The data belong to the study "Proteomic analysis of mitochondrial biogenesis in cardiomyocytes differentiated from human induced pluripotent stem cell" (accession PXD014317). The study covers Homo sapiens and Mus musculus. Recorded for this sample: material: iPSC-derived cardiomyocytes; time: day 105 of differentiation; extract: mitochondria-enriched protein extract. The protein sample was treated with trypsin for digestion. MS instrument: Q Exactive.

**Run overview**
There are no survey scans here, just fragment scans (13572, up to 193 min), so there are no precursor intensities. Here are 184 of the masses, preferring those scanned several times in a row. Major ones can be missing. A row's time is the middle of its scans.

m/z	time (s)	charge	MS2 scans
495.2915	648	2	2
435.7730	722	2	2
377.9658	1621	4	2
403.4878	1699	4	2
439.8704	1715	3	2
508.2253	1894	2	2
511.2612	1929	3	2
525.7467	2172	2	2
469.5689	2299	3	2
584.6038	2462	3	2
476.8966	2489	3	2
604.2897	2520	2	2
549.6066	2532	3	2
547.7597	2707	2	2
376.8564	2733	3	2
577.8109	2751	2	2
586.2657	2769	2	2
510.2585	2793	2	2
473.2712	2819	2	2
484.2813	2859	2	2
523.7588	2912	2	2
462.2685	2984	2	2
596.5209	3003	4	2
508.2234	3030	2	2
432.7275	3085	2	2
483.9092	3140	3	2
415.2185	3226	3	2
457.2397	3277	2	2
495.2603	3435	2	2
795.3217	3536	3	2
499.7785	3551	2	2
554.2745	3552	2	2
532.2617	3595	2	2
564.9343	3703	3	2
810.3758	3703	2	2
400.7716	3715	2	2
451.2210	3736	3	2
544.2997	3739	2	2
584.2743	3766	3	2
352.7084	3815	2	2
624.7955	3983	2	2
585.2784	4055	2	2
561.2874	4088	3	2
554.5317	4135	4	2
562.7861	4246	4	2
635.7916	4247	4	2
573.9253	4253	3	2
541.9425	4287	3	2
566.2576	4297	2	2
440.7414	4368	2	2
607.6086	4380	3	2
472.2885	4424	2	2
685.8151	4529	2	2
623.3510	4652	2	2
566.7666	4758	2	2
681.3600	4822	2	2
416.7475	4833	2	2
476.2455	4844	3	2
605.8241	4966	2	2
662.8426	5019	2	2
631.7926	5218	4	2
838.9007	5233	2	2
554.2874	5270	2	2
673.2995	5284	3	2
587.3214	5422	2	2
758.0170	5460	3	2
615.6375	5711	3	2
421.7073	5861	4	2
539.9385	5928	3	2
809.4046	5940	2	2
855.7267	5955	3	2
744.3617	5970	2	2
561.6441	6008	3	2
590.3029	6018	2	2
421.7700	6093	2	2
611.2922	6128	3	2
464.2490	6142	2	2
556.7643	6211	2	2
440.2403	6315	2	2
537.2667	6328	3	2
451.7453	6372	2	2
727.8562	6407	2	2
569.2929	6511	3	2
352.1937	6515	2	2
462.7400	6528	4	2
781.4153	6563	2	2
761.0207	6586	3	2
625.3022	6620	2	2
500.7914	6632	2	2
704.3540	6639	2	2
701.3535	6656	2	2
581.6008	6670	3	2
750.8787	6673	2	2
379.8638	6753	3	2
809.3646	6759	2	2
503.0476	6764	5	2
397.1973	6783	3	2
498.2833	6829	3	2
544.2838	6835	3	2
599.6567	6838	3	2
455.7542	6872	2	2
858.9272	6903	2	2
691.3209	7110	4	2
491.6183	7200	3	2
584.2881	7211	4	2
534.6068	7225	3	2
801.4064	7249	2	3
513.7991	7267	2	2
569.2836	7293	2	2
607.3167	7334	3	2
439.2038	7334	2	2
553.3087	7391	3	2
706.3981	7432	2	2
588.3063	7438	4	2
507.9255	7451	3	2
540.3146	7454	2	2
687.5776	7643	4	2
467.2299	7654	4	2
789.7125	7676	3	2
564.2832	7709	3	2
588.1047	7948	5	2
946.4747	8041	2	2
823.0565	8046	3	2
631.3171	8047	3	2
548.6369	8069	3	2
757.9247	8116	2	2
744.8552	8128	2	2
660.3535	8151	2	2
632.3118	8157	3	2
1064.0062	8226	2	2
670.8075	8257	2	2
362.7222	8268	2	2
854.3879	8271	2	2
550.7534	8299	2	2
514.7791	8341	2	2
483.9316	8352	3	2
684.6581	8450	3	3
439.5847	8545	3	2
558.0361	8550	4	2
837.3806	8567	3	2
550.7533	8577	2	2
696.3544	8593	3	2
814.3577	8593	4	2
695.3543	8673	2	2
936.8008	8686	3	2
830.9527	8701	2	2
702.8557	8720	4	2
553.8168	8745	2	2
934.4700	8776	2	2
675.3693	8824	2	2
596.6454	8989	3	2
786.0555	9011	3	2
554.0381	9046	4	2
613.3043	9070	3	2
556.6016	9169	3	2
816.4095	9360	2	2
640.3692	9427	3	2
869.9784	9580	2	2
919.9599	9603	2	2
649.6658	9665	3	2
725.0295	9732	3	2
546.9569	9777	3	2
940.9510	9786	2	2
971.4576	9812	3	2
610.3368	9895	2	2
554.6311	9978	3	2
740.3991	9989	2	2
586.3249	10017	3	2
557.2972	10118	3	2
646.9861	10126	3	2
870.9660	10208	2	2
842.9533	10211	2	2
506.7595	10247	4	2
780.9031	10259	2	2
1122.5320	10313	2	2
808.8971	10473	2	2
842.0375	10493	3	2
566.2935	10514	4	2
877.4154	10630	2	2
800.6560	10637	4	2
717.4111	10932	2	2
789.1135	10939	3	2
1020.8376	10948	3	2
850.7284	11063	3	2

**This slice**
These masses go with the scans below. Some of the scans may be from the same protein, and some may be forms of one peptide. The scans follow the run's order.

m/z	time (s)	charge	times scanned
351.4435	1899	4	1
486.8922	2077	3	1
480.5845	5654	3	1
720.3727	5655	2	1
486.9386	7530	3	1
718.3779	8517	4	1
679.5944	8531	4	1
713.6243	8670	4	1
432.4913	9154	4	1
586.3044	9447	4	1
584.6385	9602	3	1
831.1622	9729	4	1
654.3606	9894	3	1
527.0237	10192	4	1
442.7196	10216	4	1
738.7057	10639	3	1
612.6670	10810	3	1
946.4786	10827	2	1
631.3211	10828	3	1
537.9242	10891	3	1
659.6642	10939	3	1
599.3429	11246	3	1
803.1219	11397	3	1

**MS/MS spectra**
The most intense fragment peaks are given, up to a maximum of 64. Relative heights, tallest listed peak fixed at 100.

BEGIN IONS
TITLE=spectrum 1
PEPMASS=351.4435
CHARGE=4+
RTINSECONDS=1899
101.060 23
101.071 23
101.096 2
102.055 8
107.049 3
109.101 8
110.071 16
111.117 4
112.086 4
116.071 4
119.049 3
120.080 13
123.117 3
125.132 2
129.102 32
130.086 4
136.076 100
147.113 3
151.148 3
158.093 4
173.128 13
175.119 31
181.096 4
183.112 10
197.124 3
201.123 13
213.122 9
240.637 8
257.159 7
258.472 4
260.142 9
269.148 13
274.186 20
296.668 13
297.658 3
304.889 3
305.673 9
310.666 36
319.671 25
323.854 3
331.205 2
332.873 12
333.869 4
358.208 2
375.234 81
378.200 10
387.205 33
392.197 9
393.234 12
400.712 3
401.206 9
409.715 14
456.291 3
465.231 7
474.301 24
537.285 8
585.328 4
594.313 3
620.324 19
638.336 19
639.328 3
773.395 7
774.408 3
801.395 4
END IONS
Suggested sequence: RVHSGTYQVTVR
Confidence in the match: confident, 99%
Lower-ranked matches: -
Marked peaks: imm Q at 101.071; imm H at 110.071; imm R-NH3 at 112.086; b2-NH3^2 at 120.080; imm Y at 136.076; y1-NH3 at 158.093; internal VT-CO at 173.128; y1 at 175.119; internal VT-H2O at 183.112; b3^2 at 197.124; internal VT at 201.123; b4^2 at 240.637; y2-NH3 at 257.159; b5-H2O^2 at 260.142; b5^2 at 269.148; y2 at 274.186; b6-H2O^2 at 310.666; b6^2 at 319.671; y3-NH3 at 358.208; y3 at 375.234; b7-H2O^2 at 392.197; b3 at 393.234; b7^2 at 401.206; y4-H2O at 456.291; b8^2 at 465.231; y4 at 474.301; b5 at 537.285; y5-NH3 at 585.328; b6-H2O at 620.324; b6 at 638.336; b7 at 801.395

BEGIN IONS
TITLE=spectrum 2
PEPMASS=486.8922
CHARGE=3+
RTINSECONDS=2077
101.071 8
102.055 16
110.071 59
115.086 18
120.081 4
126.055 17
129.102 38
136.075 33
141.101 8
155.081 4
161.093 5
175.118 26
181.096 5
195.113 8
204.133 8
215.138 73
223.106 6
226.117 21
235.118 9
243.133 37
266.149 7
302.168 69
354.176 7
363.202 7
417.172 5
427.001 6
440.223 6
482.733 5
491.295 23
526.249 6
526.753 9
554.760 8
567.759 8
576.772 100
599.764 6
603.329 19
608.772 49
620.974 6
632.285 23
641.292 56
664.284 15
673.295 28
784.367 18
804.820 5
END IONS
Suggested sequence: IETSYM[Oxidation]DGTNRR
Confidence in the match: fairly confident, 90%
Lower-ranked matches: -
Marked peaks: imm E at 102.055; imm Y at 136.075; y1 at 175.118; a2 at 215.138; b2 at 243.133; y5^2 at 302.168; y10-CH4SO^2 at 576.772; y10-H2O^2 at 599.764; y5 at 603.329; y10^2 at 608.772; y11-CH4SO^2 at 641.292; y11-H2O^2 at 664.284; y11^2 at 673.295

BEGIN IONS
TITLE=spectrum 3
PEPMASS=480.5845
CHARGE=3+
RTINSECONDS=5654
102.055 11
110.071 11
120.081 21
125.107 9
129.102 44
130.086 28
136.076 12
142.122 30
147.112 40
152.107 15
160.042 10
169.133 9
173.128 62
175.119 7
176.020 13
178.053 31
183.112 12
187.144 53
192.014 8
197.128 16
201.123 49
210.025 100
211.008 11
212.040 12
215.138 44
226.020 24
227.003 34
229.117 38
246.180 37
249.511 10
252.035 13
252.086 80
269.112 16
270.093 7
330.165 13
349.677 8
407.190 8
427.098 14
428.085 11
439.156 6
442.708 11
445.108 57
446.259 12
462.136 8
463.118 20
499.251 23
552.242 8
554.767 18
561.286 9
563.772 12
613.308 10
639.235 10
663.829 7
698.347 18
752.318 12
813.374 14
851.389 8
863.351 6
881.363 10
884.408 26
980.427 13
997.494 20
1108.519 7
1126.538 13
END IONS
Suggested sequence: LTVELADHDAEVK
Confidence in the match: confident, 99%
Lower-ranked matches: -
Marked peaks: imm E at 102.055; imm H at 110.071; y1-H2O at 129.102; y1-NH3 at 130.086; y1 at 147.112; a2 at 187.144; b2-H2O at 197.128; b2 at 215.138; y2 at 246.180; internal TVE at 330.165; y6^2 at 349.677; y7^2 at 407.190; internal ADHD at 439.156; y8^2 at 442.708; y4 at 446.259; y9^2 at 499.251; y10-H2O^2 at 554.767; y5 at 561.286; y10^2 at 563.772; y11^2 at 613.308; y12^2 at 663.829; y6 at 698.347; y7 at 813.374; y8 at 884.408; y9 at 997.494; y10-H2O at 1108.519; y10 at 1126.538

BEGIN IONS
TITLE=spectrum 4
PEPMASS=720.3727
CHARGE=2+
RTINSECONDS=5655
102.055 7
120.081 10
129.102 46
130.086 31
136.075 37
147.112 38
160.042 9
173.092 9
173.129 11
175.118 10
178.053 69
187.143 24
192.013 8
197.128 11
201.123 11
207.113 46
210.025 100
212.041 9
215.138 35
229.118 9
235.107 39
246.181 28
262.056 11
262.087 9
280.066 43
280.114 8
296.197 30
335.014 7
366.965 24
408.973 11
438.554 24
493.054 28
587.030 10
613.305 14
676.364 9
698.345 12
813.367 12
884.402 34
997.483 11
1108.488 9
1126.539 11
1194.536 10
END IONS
The same neutral mass as scan 3, in a different charge state and at about the same time. Shared peaks include scan 3's y1, y2, y6, y7, y8, y9, y10 and y11^2.
Suggested sequence: LTVELADHDAEVK
Confidence in the match: confident, 99%
Lower-ranked matches: -
Marked peaks: imm E at 102.055; y1-H2O at 129.102; y1-NH3 at 130.086; y1 at 147.112; a2 at 187.143; b2-H2O at 197.128; b2 at 215.138; y2 at 246.181; b3-H2O at 296.197; y11^2 at 613.305; y6 at 698.345; y7 at 813.367; y8 at 884.402; y9 at 997.483; y10 at 1126.539

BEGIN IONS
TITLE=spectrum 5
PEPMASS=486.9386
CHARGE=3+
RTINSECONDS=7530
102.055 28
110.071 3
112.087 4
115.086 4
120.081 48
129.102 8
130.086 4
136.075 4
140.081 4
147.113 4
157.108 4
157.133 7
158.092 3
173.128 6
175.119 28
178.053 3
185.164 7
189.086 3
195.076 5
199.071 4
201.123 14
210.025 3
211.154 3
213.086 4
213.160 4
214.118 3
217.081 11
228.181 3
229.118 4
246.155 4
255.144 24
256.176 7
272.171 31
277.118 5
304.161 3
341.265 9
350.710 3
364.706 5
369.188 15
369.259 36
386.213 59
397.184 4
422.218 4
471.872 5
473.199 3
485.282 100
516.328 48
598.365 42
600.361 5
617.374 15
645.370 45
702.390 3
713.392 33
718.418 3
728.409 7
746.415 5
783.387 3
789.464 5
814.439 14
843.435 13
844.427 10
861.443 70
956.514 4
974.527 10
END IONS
Suggested sequence: RVLFETDLVNPR
Confidence in the match: confident, 99%
Lower-ranked matches: -
Marked peaks: imm E at 102.055; imm R-NH3 at 112.087; b2-NH3^2 at 120.081; y1-H2O at 157.108; y1-NH3 at 158.092; y1 at 175.119; internal VL-CO at 185.164; internal TD-CO at 189.086; internal TD-H2O at 199.071; internal DL-CO at 201.123; internal VL at 213.160; internal VN at 214.118; internal TD at 217.081; a2 at 228.181; internal DL at 229.118; y2-NH3 at 255.144; b2 at 256.176; y2 at 272.171; internal FE at 277.118; a3 at 341.265; b6-H2O^2 at 364.706; y3-NH3 at 369.188; b3 at 369.259; y3 at 386.213; b7-H2O^2 at 422.218; y4 at 485.282; b4 at 516.328; y5 at 598.365; a5 at 617.374; b5 at 645.370; y6 at 713.392; a6 at 718.418; b6-H2O at 728.409; b6 at 746.415; y7 at 814.439; b7-H2O at 843.435; b7 at 861.443; b8-H2O at 956.514; b8 at 974.527

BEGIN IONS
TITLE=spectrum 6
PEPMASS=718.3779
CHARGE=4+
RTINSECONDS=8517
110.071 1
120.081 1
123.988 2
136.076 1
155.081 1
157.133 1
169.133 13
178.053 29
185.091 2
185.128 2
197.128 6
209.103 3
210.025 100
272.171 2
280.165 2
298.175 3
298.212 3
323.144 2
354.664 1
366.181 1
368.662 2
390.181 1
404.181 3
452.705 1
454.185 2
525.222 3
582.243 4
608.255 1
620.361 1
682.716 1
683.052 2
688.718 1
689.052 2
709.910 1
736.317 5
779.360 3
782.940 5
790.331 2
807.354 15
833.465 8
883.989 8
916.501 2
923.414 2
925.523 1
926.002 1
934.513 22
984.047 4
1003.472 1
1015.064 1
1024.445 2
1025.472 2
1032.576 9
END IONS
Suggested sequence: AHNMAGPGAPVTTTEPVTVQEILQRPR
Confidence in the match: confident, 99%
Lower-ranked matches: -
Marked peaks: imm H at 110.071; b2 at 209.103; y2 at 272.171; internal PVT-H2O at 280.165; internal PVT at 298.175; b3 at 323.144; b8^2 at 368.662; b9^2 at 404.181; b10^2 at 452.705; b4 at 454.185; b5 at 525.222; b6 at 582.243; y10^2 at 620.361; y18^3 at 688.718; y18^3 M+1 at 689.052; y12-NH3^2 at 709.910; b8 at 736.317; a9 at 779.360; y13^2 at 782.940; b9-NH3 at 790.331; b9 at 807.354; y14^2 at 833.465; y15^2 at 883.989; y16-NH3^2 at 926.002; y16^2 at 934.513; y17^2 at 984.047; b11 at 1003.472; y18^2 at 1032.576

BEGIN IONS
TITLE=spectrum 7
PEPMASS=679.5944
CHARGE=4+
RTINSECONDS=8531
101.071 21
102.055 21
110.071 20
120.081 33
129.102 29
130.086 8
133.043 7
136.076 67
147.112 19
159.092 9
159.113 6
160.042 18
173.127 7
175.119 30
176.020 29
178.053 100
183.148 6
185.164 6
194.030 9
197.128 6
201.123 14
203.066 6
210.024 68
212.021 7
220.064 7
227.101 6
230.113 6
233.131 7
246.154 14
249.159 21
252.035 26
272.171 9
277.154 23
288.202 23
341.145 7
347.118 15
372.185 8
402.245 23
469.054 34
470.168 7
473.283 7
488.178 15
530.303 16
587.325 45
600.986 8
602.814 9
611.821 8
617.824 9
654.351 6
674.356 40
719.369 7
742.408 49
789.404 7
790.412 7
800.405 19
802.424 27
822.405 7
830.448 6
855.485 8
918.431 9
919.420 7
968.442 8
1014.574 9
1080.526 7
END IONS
Suggested sequence: EEIHKDLLVTGAYEISDQSGGAGGLR
Confidence in the match: fairly confident, 90%
Lower-ranked matches: -
Marked peaks: imm Q at 101.071; a1 at 102.055; imm H at 110.071; imm Y at 136.076; y1 at 175.119; internal TGA at 230.113; y2 at 288.202; y4 at 402.245; y5 at 473.283; y6 at 530.303; y7 at 587.325; y8 at 674.356

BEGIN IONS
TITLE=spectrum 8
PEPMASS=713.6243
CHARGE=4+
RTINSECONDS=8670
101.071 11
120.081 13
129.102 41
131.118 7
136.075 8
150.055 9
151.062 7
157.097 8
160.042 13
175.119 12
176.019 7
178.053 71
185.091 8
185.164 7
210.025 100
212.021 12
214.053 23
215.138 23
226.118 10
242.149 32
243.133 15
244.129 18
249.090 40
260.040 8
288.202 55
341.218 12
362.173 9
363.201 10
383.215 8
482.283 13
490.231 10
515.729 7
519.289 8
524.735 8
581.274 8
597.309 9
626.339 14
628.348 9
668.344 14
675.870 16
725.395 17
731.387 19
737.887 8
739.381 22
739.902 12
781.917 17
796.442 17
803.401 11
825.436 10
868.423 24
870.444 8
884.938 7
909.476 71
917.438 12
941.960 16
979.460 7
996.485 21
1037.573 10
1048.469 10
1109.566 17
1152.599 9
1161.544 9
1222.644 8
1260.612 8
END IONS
Suggested sequence: IENM[Oxidation]EDKATLVLQVVDKPSPPQDLR
Confidence in the match: confident, 99%
Lower-ranked matches: -
Marked peaks: imm Q at 101.071; y1 at 175.119; a2 at 215.138; b2 at 243.133; y2 at 288.202; internal VLQ at 341.218; y6^2 at 363.201; b9-H2O^2 at 515.729; y9^2 at 519.289; b9^2 at 524.735; b10^2 at 581.274; y11^2 at 626.339; y12^2 at 675.870; y6 at 725.395; y13-NH3^2 at 731.387; y13^2 at 739.902; y14^2 at 796.442; y8 at 909.476; y9 at 1037.573; b9 at 1048.469; y10 at 1152.599; b10 at 1161.544; b11 at 1260.612
Likely also present: TM[Oxidation]IQSPSGVILQEAADVHAR, 3+, precursor 713.70. Ions: b2 at 249.090; b3 at 362.173; y3 at 383.215; y4 at 482.283; b4 at 490.231; y5 at 597.309; y6 at 668.344; y7 at 739.381; y8 at 868.423; b9 at 917.438; y9 at 996.485; y10 at 1109.566; y11 at 1222.644

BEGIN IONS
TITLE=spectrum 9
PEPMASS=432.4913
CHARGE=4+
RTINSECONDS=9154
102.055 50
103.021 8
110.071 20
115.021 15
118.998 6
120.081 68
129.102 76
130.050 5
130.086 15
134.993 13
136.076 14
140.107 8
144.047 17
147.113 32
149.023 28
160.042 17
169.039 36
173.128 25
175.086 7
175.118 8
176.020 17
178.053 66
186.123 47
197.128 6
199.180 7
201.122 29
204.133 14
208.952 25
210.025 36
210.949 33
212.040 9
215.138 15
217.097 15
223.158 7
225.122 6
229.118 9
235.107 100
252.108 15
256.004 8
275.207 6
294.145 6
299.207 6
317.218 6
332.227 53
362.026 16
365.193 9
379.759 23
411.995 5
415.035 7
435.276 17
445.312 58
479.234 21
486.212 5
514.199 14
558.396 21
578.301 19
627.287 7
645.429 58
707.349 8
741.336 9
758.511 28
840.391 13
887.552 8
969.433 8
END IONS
Suggested sequence: DFNHINVELSLLGKK
Confidence in the match: confident, 99%
Lower-ranked matches: -
Marked peaks: imm E at 102.055; imm H at 110.071; imm F at 120.081; y1-H2O at 129.102; y1-NH3 at 130.086; y1 at 147.113; internal LS-CO at 173.128; internal GK at 186.123; internal LS at 201.122; y4^2 at 223.158; internal VE at 229.118; a2 at 235.107; internal NH at 252.108; y2 at 275.207; internal LGK at 299.207; y3 at 332.227; internal NHI at 365.193; y7^2 at 379.759; y8-H2O^2 at 435.276; y4 at 445.312; internal NHIN at 479.234; b4 at 514.199; y5 at 558.396; b5 at 627.287; y6 at 645.429; b6 at 741.336; y7 at 758.511; b7 at 840.391; y8 at 887.552; b8 at 969.433

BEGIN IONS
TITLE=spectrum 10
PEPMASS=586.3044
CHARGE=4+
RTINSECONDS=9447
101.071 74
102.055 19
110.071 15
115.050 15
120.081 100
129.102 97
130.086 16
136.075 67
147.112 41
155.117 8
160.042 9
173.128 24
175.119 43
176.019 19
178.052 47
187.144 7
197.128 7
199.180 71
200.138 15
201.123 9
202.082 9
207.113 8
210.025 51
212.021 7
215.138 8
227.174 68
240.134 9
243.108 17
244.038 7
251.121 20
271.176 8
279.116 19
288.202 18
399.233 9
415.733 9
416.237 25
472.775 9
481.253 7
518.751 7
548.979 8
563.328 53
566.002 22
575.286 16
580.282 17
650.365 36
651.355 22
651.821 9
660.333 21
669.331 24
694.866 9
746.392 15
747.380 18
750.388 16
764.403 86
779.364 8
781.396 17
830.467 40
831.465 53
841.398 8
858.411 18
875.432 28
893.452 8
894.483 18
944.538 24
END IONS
Suggested sequence: KAASEYEKEITSLQNSFQLR
Confidence in the match: confident, 99%
Lower-ranked matches: -
Marked peaks: imm Q at 101.071; imm E at 102.055; imm F at 120.081; imm Y at 136.075; y1 at 175.119; b2 at 200.138; b3 at 271.176; y2 at 288.202; y3-NH3 at 399.233; b9^2 at 518.751; y4 at 563.328; b10^2 at 575.286; y5 at 650.365; b12-H2O^2 at 660.333; b12^2 at 669.331; y6-H2O at 746.392; y6-NH3 at 747.380; y6 at 764.403; b14-NH3^2 at 781.396; y7-NH3 at 875.432

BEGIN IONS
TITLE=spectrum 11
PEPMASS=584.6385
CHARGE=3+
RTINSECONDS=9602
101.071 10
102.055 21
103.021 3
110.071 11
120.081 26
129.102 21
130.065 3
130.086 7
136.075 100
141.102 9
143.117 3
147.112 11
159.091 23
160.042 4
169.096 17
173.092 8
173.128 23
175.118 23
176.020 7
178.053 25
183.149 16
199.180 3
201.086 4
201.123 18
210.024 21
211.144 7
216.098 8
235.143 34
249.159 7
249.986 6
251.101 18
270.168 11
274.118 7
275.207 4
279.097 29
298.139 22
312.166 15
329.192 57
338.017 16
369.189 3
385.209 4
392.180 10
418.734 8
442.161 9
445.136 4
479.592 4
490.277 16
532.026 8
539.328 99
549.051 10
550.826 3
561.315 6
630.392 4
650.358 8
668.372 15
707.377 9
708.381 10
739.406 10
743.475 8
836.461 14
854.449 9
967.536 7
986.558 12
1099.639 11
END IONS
Suggested sequence: LSWSQLGGSPAEPIPGR
Confidence in the match: fairly confident, 90%
Lower-ranked matches: -
Marked peaks: imm Q at 101.071; imm E at 102.055; imm W at 159.091; a2 at 173.128; y1 at 175.118; b2 at 201.123; y5^2 at 270.168; internal PAE at 298.139; y3-NH3 at 312.166; y3 at 329.192; b3-H2O at 369.189; y8^2 at 418.734; y5 at 539.328; y6-H2O at 650.358; y6 at 668.372; y7 at 739.406; y8 at 836.461

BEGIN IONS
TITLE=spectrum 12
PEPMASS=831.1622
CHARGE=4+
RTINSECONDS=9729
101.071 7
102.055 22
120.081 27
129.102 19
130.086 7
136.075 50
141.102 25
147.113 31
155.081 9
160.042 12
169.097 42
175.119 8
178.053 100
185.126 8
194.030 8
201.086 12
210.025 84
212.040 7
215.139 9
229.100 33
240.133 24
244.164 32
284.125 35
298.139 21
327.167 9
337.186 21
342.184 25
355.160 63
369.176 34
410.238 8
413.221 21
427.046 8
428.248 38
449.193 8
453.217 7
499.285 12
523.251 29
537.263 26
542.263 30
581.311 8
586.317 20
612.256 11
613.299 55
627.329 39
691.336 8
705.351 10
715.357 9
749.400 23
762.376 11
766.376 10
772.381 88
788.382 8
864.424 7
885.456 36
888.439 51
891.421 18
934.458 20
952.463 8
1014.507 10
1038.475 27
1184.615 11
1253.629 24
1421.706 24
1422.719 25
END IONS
Suggested sequence: AEPMLAPAPAPAEATGAPGEAPAPAAELGESAPSPK
Confidence in the match: fairly confident, 90%
Lower-ranked matches: -
Marked peaks: imm E at 102.055; y1-H2O at 129.102; y1-NH3 at 130.086; y1 at 147.113; b2 at 201.086; internal APA at 240.133; y2 at 244.164; internal PGE at 284.125; b3 at 298.139; internal TGAP at 327.167; internal APAP at 337.186; internal PML at 342.184; internal APGE at 355.160; internal APAE at 369.176; y4-H2O at 410.238; internal PMLA at 413.221; y4 at 428.248; y5 at 499.285; internal PGEAPA at 523.251; internal PAPAEA at 537.263; b5 at 542.263; internal PMLAPA at 581.311; y6 at 586.317; b6 at 613.299; y7 at 715.357; y8 at 772.381; y9 at 885.456; y19^2 at 888.439; y21^2 at 952.463; y10 at 1014.507; y13 at 1253.629; y15 at 1421.706; y15 M+1 at 1422.719

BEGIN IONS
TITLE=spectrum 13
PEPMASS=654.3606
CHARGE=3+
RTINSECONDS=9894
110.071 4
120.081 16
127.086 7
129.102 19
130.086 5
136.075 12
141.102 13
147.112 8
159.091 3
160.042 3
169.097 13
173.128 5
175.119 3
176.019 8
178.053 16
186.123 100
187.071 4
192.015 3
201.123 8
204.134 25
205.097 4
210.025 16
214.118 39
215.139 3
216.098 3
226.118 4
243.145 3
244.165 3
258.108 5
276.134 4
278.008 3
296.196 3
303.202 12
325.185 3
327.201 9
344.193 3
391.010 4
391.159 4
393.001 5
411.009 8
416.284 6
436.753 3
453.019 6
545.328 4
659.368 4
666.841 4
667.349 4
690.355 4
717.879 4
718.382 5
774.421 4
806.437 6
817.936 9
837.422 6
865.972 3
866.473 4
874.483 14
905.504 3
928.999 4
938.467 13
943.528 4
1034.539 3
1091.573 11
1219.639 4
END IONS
Suggested sequence: NVLSLTNKGEVFNELVGK
Confidence in the match: confident, 99%
Lower-ranked matches: -
Marked peaks: imm F at 120.081; y1-H2O at 129.102; y1-NH3 at 130.086; y1 at 147.112; internal LS-CO at 173.128; a2 at 186.123; internal GE at 187.071; internal LS at 201.123; y2 at 204.134; b2 at 214.118; internal LT at 215.139; internal TN at 216.098; internal NK at 243.145; y3 at 303.202; b3 at 327.201; internal TNK at 344.193; internal FNE at 391.159; y4 at 416.284; y5 at 545.328; y6 at 659.368; y12^2 at 667.349; y13^2 at 717.879; y13^2 M+1 at 718.382; y14^2 at 774.421; y7 at 806.437; y15^2 at 817.936; y16-NH3^2 at 865.972; y16-NH3^2 M+1 at 866.473; y16^2 at 874.483; y8 at 905.504; y9 at 1034.539; y10 at 1091.573

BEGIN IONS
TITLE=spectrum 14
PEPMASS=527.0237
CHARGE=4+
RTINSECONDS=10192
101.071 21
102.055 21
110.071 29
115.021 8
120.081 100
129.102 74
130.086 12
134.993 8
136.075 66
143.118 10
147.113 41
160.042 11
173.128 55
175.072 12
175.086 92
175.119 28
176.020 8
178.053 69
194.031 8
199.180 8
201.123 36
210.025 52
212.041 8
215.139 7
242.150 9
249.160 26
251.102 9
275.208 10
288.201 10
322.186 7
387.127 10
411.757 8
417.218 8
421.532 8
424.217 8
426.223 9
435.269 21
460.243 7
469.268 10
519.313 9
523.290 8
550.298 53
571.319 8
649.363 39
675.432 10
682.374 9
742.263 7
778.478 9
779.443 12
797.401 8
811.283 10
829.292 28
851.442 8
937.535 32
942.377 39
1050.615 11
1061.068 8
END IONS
Suggested sequence: ISDSHEDTGILDFSSLLKK
Confidence in the match: fairly confident, 90%
Lower-ranked matches: -
Marked peaks: imm E at 102.055; imm H at 110.071; imm F at 120.081; y1-H2O at 129.102; y1-NH3 at 130.086; y1 at 147.113; a2 at 173.128; b2 at 201.123; y2 at 275.208; y7^2 at 411.757; y8^2 at 469.268; y6 at 675.432; y8 at 937.535; b9 at 942.377; y9 at 1050.615

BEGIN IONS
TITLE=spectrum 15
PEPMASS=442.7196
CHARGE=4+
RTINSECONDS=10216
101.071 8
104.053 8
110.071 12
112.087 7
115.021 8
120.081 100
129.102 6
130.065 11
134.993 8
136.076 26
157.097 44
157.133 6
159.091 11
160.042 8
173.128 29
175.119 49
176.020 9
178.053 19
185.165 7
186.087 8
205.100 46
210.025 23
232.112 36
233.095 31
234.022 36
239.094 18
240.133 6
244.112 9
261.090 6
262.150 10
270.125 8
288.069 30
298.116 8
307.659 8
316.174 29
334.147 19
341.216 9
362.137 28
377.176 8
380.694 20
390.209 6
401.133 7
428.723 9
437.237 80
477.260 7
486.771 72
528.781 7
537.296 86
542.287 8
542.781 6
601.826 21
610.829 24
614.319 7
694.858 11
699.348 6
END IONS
Suggested sequence: TMEWFTVLEHYRR
Confidence in the match: confident, 99%
Lower-ranked matches: -
Marked peaks: imm M at 104.053; imm H at 110.071; imm R-NH3 at 112.087; imm F at 120.081; imm Y at 136.076; imm W at 159.091; y1 at 175.119; a2 at 205.100; b2 at 233.095; internal ME at 261.090; y4-NH3^2 at 307.659; y4^2 at 316.174; b3 at 362.137; y5^2 at 380.694; y6-NH3^2 at 428.723; y6^2 at 437.237; y3-NH3 at 477.260; y7^2 at 486.771; y8-NH3^2 at 528.781; y8^2 at 537.296; y9-H2O^2 at 601.826; y9^2 at 610.829; y4-NH3 at 614.319; y10-H2O^2 at 694.858

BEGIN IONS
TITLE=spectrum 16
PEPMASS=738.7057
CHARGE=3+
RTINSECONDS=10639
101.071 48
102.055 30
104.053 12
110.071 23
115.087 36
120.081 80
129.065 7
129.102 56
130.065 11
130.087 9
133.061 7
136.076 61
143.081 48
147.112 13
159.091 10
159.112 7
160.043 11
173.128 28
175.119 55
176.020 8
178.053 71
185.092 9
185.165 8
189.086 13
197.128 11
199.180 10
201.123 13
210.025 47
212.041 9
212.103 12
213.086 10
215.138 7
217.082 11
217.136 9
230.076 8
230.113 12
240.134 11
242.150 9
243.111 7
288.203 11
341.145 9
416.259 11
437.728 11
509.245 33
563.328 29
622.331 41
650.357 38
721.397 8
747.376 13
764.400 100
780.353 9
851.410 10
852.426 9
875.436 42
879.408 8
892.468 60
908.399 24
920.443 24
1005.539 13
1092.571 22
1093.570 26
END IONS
Relative to scan 10, the neutral mass is about 128.09 Da lighter. The peaks in common include that scan's y1, y2, y4, y5 and y6. Shifted by that mass: scan 10's b3 to 143.081 (b2 here).
Suggested sequence: AASEYEKEITSLQNSFQLR
Confidence in the match: confident, 99%
Lower-ranked matches: -
Marked peaks: imm Q at 101.071; imm E at 102.055; a2 at 115.087; imm F at 120.081; imm Y at 136.076; b2 at 143.081; internal SL-CO at 173.128; y1 at 175.119; internal TS at 189.086; internal IT-H2O at 197.128; internal SL at 201.123; b3-H2O at 212.103; internal IT at 215.138; internal SE at 217.082; b3 at 230.113; internal LQ at 242.150; y2 at 288.203; b4-H2O at 341.145; y3 at 416.259; y7-H2O^2 at 437.728; y4 at 563.328; y5 at 650.357; y6-NH3 at 747.376; y6 at 764.400; y7-NH3 at 875.436; y7 at 892.468; b8 at 908.399; y8 at 1005.539; y9 at 1092.571; y9 M+1 at 1093.570

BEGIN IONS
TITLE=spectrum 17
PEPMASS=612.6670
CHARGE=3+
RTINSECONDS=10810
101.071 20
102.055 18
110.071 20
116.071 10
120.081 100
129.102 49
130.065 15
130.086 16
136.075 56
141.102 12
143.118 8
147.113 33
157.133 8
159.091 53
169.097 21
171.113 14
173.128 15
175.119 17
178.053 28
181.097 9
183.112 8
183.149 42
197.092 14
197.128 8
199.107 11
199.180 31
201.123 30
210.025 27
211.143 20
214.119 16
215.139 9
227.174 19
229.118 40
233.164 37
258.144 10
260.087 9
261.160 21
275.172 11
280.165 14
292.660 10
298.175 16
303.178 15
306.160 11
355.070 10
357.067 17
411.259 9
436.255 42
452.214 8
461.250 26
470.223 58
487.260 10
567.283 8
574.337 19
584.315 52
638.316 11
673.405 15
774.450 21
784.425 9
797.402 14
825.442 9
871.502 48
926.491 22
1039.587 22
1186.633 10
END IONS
Suggested sequence: LDVPISGDPAPTVIWQK
Confidence in the match: confident, 99%
Lower-ranked matches: -
Marked peaks: imm Q at 101.071; y1-H2O at 129.102; y1-NH3 at 130.086; y1 at 147.113; imm W at 159.091; a2 at 201.123; b2 at 229.118; y2-NH3 at 258.144; internal SGD at 260.087; y2 at 275.172; internal PIS-H2O at 280.165; internal PIS at 298.175; internal PTVI at 411.259; y7^2 at 436.255; y3 at 461.250; internal PISGD at 470.223; y4 at 574.337; y5 at 673.405; y6 at 774.450; b8 at 797.402; y7 at 871.502; y9 at 1039.587

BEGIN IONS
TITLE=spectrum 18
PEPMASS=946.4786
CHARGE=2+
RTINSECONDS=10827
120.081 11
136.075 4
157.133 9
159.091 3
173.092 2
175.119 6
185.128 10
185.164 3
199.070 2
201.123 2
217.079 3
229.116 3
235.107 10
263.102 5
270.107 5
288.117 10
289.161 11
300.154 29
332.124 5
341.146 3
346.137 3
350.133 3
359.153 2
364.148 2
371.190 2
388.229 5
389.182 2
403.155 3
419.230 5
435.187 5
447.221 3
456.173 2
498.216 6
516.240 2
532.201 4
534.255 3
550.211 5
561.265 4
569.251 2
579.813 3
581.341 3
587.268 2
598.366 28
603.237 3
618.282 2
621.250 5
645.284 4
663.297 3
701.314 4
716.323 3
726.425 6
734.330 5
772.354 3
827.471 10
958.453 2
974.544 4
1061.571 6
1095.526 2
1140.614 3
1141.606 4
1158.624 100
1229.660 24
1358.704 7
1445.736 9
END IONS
Suggested sequence: ALDFSEAPSFTQPLVNR
Confidence in the match: confident, 99%
Lower-ranked matches: -
Marked peaks: imm F at 120.081; a2 at 157.133; y1 at 175.119; b2 at 185.128; internal SE-H2O at 199.070; internal LD-CO at 201.123; internal SE at 217.079; internal LD at 229.116; internal FS at 235.107; internal DF at 263.102; internal SEA-H2O at 270.107; internal SEA at 288.117; y2 at 289.161; b3 at 300.154; internal DFS-H2O at 332.124; internal FSE-H2O at 346.137; internal DFS at 350.133; internal FSE at 364.148; y3 at 388.229; a4 at 419.230; internal FSEA at 435.187; b4 at 447.221; b5-H2O at 516.240; b5 at 534.255; internal PSFTQ at 561.265; y10^2 at 579.813; y5-NH3 at 581.341; y5 at 598.366; b6-H2O at 645.284; b6 at 663.297; b7-H2O at 716.323; y6 at 726.425; b7 at 734.330; y7 at 827.471; y8 at 974.544; y9 at 1061.571; y10-H2O at 1140.614; y10-NH3 at 1141.606; y10 at 1158.624; y11 at 1229.660; y12 at 1358.704; y13 at 1445.736

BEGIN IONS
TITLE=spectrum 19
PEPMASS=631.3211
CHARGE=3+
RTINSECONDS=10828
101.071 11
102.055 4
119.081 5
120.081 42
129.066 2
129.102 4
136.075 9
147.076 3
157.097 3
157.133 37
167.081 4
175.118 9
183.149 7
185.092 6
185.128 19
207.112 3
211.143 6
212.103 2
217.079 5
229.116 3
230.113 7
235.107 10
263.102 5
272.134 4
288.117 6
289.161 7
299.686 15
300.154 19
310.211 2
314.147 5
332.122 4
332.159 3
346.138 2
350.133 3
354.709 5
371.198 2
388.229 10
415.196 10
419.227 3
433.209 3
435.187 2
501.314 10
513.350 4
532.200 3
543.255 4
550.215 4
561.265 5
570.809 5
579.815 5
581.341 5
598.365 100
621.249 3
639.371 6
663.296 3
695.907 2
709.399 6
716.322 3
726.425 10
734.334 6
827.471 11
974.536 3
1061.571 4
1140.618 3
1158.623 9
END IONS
The same neutral mass as scan 18, at another charge and at about the same time. Recurring here: scan 18's y3, y5, y6, y7, y8, y9, y10 and y10^2.
Suggested sequence: ALDFSEAPSFTQPLVNR
Confidence in the match: confident, 99%
Lower-ranked matches: -
Marked peaks: imm Q at 101.071; imm E at 102.055; imm F at 120.081; internal PS-CO at 157.097; a2 at 157.133; internal PS-H2O at 167.081; y1 at 175.118; internal PL-CO at 183.149; internal PS at 185.092; b2 at 185.128; internal FS-CO at 207.112; internal PL at 211.143; internal TQ-H2O at 212.103; internal SE at 217.079; internal LD at 229.116; internal TQ at 230.113; internal FS at 235.107; internal DF at 263.102; y2-NH3 at 272.134; internal SEA at 288.117; y2 at 289.161; y5^2 at 299.686; b3 at 300.154; internal PLV at 310.211; internal PSF-H2O at 314.147; internal DFS-H2O at 332.122; internal PSF at 332.159; internal DFS at 350.133; y3-NH3 at 371.198; y3 at 388.229; internal PSFT at 433.209; internal FSEA at 435.187; y4 at 501.314; internal PSFTQ at 561.265; y10-H2O^2 at 570.809; y10^2 at 579.815; y5-NH3 at 581.341; y5 at 598.365; b6 at 663.296; y6-NH3 at 709.399; b7-H2O at 716.322; y6 at 726.425; b7 at 734.334; y7 at 827.471; y8 at 974.536; y9 at 1061.571; y10-H2O at 1140.618; y10 at 1158.623

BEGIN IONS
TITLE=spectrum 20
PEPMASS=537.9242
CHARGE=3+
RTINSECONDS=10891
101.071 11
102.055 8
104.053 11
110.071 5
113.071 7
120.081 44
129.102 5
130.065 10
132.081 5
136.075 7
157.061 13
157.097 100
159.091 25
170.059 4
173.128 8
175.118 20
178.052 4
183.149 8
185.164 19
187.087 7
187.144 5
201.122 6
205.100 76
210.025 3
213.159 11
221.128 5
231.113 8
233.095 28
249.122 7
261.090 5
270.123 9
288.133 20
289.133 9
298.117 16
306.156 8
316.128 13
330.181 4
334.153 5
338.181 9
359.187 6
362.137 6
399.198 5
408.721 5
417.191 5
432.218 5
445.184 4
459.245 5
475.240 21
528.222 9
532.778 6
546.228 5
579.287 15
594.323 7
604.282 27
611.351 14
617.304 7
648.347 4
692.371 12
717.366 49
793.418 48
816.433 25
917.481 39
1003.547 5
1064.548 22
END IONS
Relative to scan 15, the neutral mass is about 156.10 Da lighter. Shared peaks include scan 15's b2, b3 and y1. Shifted by that mass, divided by the ion's charge: scan 15's y6^2 to 359.187 (y5^2 here), y7^2 to 408.721 (y6^2 here), y8^2 to 459.245 (y7^2 here), y9^2 to 532.778 (y8^2 here).
Suggested sequence: TMEWFTVLEHYR
Confidence in the match: confident, 99%
Lower-ranked matches: -
Marked peaks: imm E at 102.055; imm M at 104.053; imm H at 110.071; imm F at 120.081; imm Y at 136.075; imm W at 159.091; internal TV-CO at 173.128; y1 at 175.118; internal VL-CO at 185.164; internal TV at 201.122; a2 at 205.100; internal VL at 213.159; internal FT-CO at 221.128; internal FT-H2O at 231.113; b2 at 233.095; internal FT at 249.122; internal ME at 261.090; internal EW-CO at 288.133; internal EW-H2O at 298.117; internal WF-CO at 306.156; internal EW at 316.128; internal WF at 334.153; y2 at 338.181; y5^2 at 359.187; b3 at 362.137; y6^2 at 408.721; y7^2 at 459.245; y3 at 475.240; y8^2 at 532.778; y4 at 604.282; y9-NH3^2 at 617.304; y5 at 717.366; y6 at 816.433; y7 at 917.481; y8 at 1064.548

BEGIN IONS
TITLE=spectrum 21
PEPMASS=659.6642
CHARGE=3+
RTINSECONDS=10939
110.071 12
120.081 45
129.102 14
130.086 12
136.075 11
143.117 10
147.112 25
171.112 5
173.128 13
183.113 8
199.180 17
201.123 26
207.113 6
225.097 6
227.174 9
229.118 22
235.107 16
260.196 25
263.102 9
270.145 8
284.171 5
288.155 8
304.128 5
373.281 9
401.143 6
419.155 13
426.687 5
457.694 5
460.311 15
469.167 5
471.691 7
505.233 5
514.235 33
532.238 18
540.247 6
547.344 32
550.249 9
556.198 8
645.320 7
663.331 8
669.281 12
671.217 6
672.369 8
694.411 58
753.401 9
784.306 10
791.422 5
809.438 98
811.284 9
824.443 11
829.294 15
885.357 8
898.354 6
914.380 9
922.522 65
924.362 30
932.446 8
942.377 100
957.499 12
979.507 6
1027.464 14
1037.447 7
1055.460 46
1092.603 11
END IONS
Against scan 14, this peptide measures about 128.09 Da lighter. Recurring here: scan 14's b2, b9 and y1. Moved by the same mass: scan 14's y6 to 547.344 (y5 here), y8 to 809.438 (y7 here), y9 to 922.522 (y8 here).
Suggested sequence: ISDSHEDTGILDFSSLLK
Confidence in the match: confident, 99%
Lower-ranked matches: -
Marked peaks: imm H at 110.071; imm F at 120.081; y1-H2O at 129.102; y1-NH3 at 130.086; internal GI-CO at 143.117; y1 at 147.112; internal GI at 171.112; a2 at 173.128; b2-H2O at 183.113; internal IL-CO at 199.180; b2 at 201.123; internal FS-CO at 207.113; internal SH at 225.097; internal IL at 227.174; internal LD at 229.118; internal FS at 235.107; y2 at 260.196; internal DF at 263.102; a3 at 288.155; y3 at 373.281; y4 at 460.311; internal DSHE at 469.167; b9^2 at 471.691; y5 at 547.344; b6 at 669.281; y6 at 694.411; b7 at 784.306; y7-H2O at 791.422; y7 at 809.438; b8 at 885.357; a9 at 914.380; y8 at 922.522; b9-H2O at 924.362; y17^2 at 932.446; b9 at 942.377; a10 at 1027.464; b10-H2O at 1037.447; b10 at 1055.460
Likely also present: IPNIYAIGDVVAGPMLAHK, 3+, precursor 660.36. Ions: y2 at 284.171; b6 at 672.369; y7 at 753.401; y8 at 824.443; b9 at 957.499

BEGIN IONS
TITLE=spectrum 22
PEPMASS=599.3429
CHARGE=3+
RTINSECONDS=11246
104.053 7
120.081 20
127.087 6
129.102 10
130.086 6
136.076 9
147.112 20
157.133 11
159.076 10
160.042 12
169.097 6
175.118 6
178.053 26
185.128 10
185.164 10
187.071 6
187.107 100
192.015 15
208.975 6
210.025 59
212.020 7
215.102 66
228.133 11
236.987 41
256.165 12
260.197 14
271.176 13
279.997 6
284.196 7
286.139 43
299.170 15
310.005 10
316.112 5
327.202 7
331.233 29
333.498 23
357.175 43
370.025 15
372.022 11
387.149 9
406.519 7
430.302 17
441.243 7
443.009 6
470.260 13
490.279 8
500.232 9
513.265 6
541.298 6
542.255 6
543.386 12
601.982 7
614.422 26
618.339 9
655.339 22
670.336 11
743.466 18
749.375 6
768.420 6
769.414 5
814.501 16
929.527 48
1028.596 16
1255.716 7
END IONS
Suggested sequence: DVAAIAGGLVDAEALVALK
Confidence in the match: confident, 99%
Lower-ranked matches: -
Marked peaks: y1-H2O at 129.102; y1-NH3 at 130.086; y1 at 147.112; internal AI-CO at 157.133; internal DA-CO at 159.076; internal AI at 185.128; internal DA at 187.071; a2 at 187.107; b2 at 215.102; internal GGL at 228.133; internal AAI at 256.165; y2 at 260.197; internal ALV at 284.196; b3 at 286.139; internal IAGG at 299.170; internal DAE at 316.112; internal AAIA at 327.202; y3 at 331.233; b4 at 357.175; internal DAEA at 387.149; y4 at 430.302; b5 at 470.260; b6 at 541.298; y5 at 543.386; y6 at 614.422; b8 at 655.339; y7 at 743.466; b9 at 768.420; y8 at 814.501; y9 at 929.527; y10 at 1028.596; y13 at 1255.716

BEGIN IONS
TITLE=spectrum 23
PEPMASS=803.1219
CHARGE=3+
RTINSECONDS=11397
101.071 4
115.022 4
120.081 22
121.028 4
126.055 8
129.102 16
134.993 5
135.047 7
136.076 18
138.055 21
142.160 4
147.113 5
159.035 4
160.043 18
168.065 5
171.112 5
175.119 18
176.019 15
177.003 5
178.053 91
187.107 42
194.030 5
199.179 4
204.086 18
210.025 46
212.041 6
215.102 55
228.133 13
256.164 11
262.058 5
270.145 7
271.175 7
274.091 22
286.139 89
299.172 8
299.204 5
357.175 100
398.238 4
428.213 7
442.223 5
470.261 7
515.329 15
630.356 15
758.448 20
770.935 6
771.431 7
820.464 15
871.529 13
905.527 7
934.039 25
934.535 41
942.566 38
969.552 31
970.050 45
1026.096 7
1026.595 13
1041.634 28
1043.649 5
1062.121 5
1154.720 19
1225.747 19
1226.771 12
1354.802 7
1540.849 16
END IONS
Compared with scan 22, this peptide measures about 611.34 Da heavier. Recurring here: that scan's b2, b3, b4 and b5. Shifted by that mass: that scan's y1 to 758.448 (y6 here), y2 to 871.529 (y7 here), y3 to 942.566 (y8 here), y4 to 1041.634 (y9 here), y5 to 1154.720 (y10 here).
Suggested sequence: DVAAIAGGLVDAEALVALKDLLNR
Confidence in the match: confident, 99%
Lower-ranked matches: -
Marked peaks: internal VA at 171.112; y1 at 175.119; a2 at 187.107; b2 at 215.102; internal LN at 228.133; internal AAI at 256.164; b3 at 286.139; internal IAGG at 299.172; b4 at 357.175; b5 at 470.261; y4 at 515.329; y5 at 630.356; y6 at 758.448; y14^2 at 770.935; y14^2 M+1 at 771.431; y15^2 at 820.464; y7 at 871.529; y17^2 at 905.527; y18^2 at 934.039; y18^2 M+1 at 934.535; y8 at 942.566; y19^2 at 969.552; y19^2 M+1 at 970.050; y20^2 at 1026.096; y20^2 M+1 at 1026.595; y9 at 1041.634; y10 at 1154.720; y11 at 1225.747; y12 at 1354.802; y14 at 1540.849

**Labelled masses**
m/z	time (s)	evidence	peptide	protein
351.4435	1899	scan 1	RVHSGTYQVTVR	MYBPC3
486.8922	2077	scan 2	IETSYM[Oxidation]DGTNRR	NID1
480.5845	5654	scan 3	LTVELADHDAEVK	MYBPC3
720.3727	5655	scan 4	LTVELADHDAEVK	MYBPC3
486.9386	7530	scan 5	RVLFETDLVNPR	NID1
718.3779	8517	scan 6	AHNMAGPGAPVTTTEPVTVQEILQRPR	MYBPC3
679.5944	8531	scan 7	EEIHKDLLVTGAYEISDQSGGAGGLR	TMED10
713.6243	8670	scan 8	IENM[Oxidation]EDKATLVLQVVDKPSPPQDLR	MYBPC3
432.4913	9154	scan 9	DFNHINVELSLLGKK	RPL9
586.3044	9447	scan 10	KAASEYEKEITSLQNSFQLR	SLMAP
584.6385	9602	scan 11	LSWSQLGGSPAEPIPGR	BCAM
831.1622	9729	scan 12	AEPMLAPAPAPAEATGAPGEAPAPAAELGESAPSPK	MYBPC3
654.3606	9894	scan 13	NVLSLTNKGEVFNELVGK	ITGB1
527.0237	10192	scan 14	ISDSHEDTGILDFSSLLKK	MYBPC3
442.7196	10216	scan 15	TMEWFTVLEHYRR	MYBPC3
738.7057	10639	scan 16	AASEYEKEITSLQNSFQLR	SLMAP
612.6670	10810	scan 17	LDVPISGDPAPTVIWQK	MYBPC3
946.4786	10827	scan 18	ALDFSEAPSFTQPLVNR	MYBPC3
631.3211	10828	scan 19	ALDFSEAPSFTQPLVNR	MYBPC3
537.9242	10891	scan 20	TMEWFTVLEHYR	MYBPC3
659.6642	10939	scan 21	ISDSHEDTGILDFSSLLK	MYBPC3
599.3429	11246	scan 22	DVAAIAGGLVDAEALVALK	NDUFS1
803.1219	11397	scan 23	DVAAIAGGLVDAEALVALKDLLNR	NDUFS1

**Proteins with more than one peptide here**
- Scans 1, 3, 4, 6, 8, 12, 14, 15, 17, 18, 19, 20 and 21: 11 peptides of Myosin-binding protein C, cardiac-type (MYBPC3, Q14896). These scans cover residues 100-135, 283-301, 383-395, 669-685, 946-972, 1037-1073, 1109-1121 and 1174-1190 of its 1274 residues.
- Scans 2 and 5: 2 peptides of Nidogen-1 (NID1, P14543). These scans cover residues 1056-1067 and 1090-1101 of its 1247 residues.
- Scans 10 and 16: 2 peptides of Sarcolemmal membrane-associated protein (SLMAP, Q14BN4). These scans cover residues 621-640 of its 828 residues.
- Scans 22 and 23: 2 peptides of NADH-ubiquinone oxidoreductase 75 kDa subunit, mitochondrial (NDUFS1, P28331). These scans cover residues 337-360 of its 727 residues.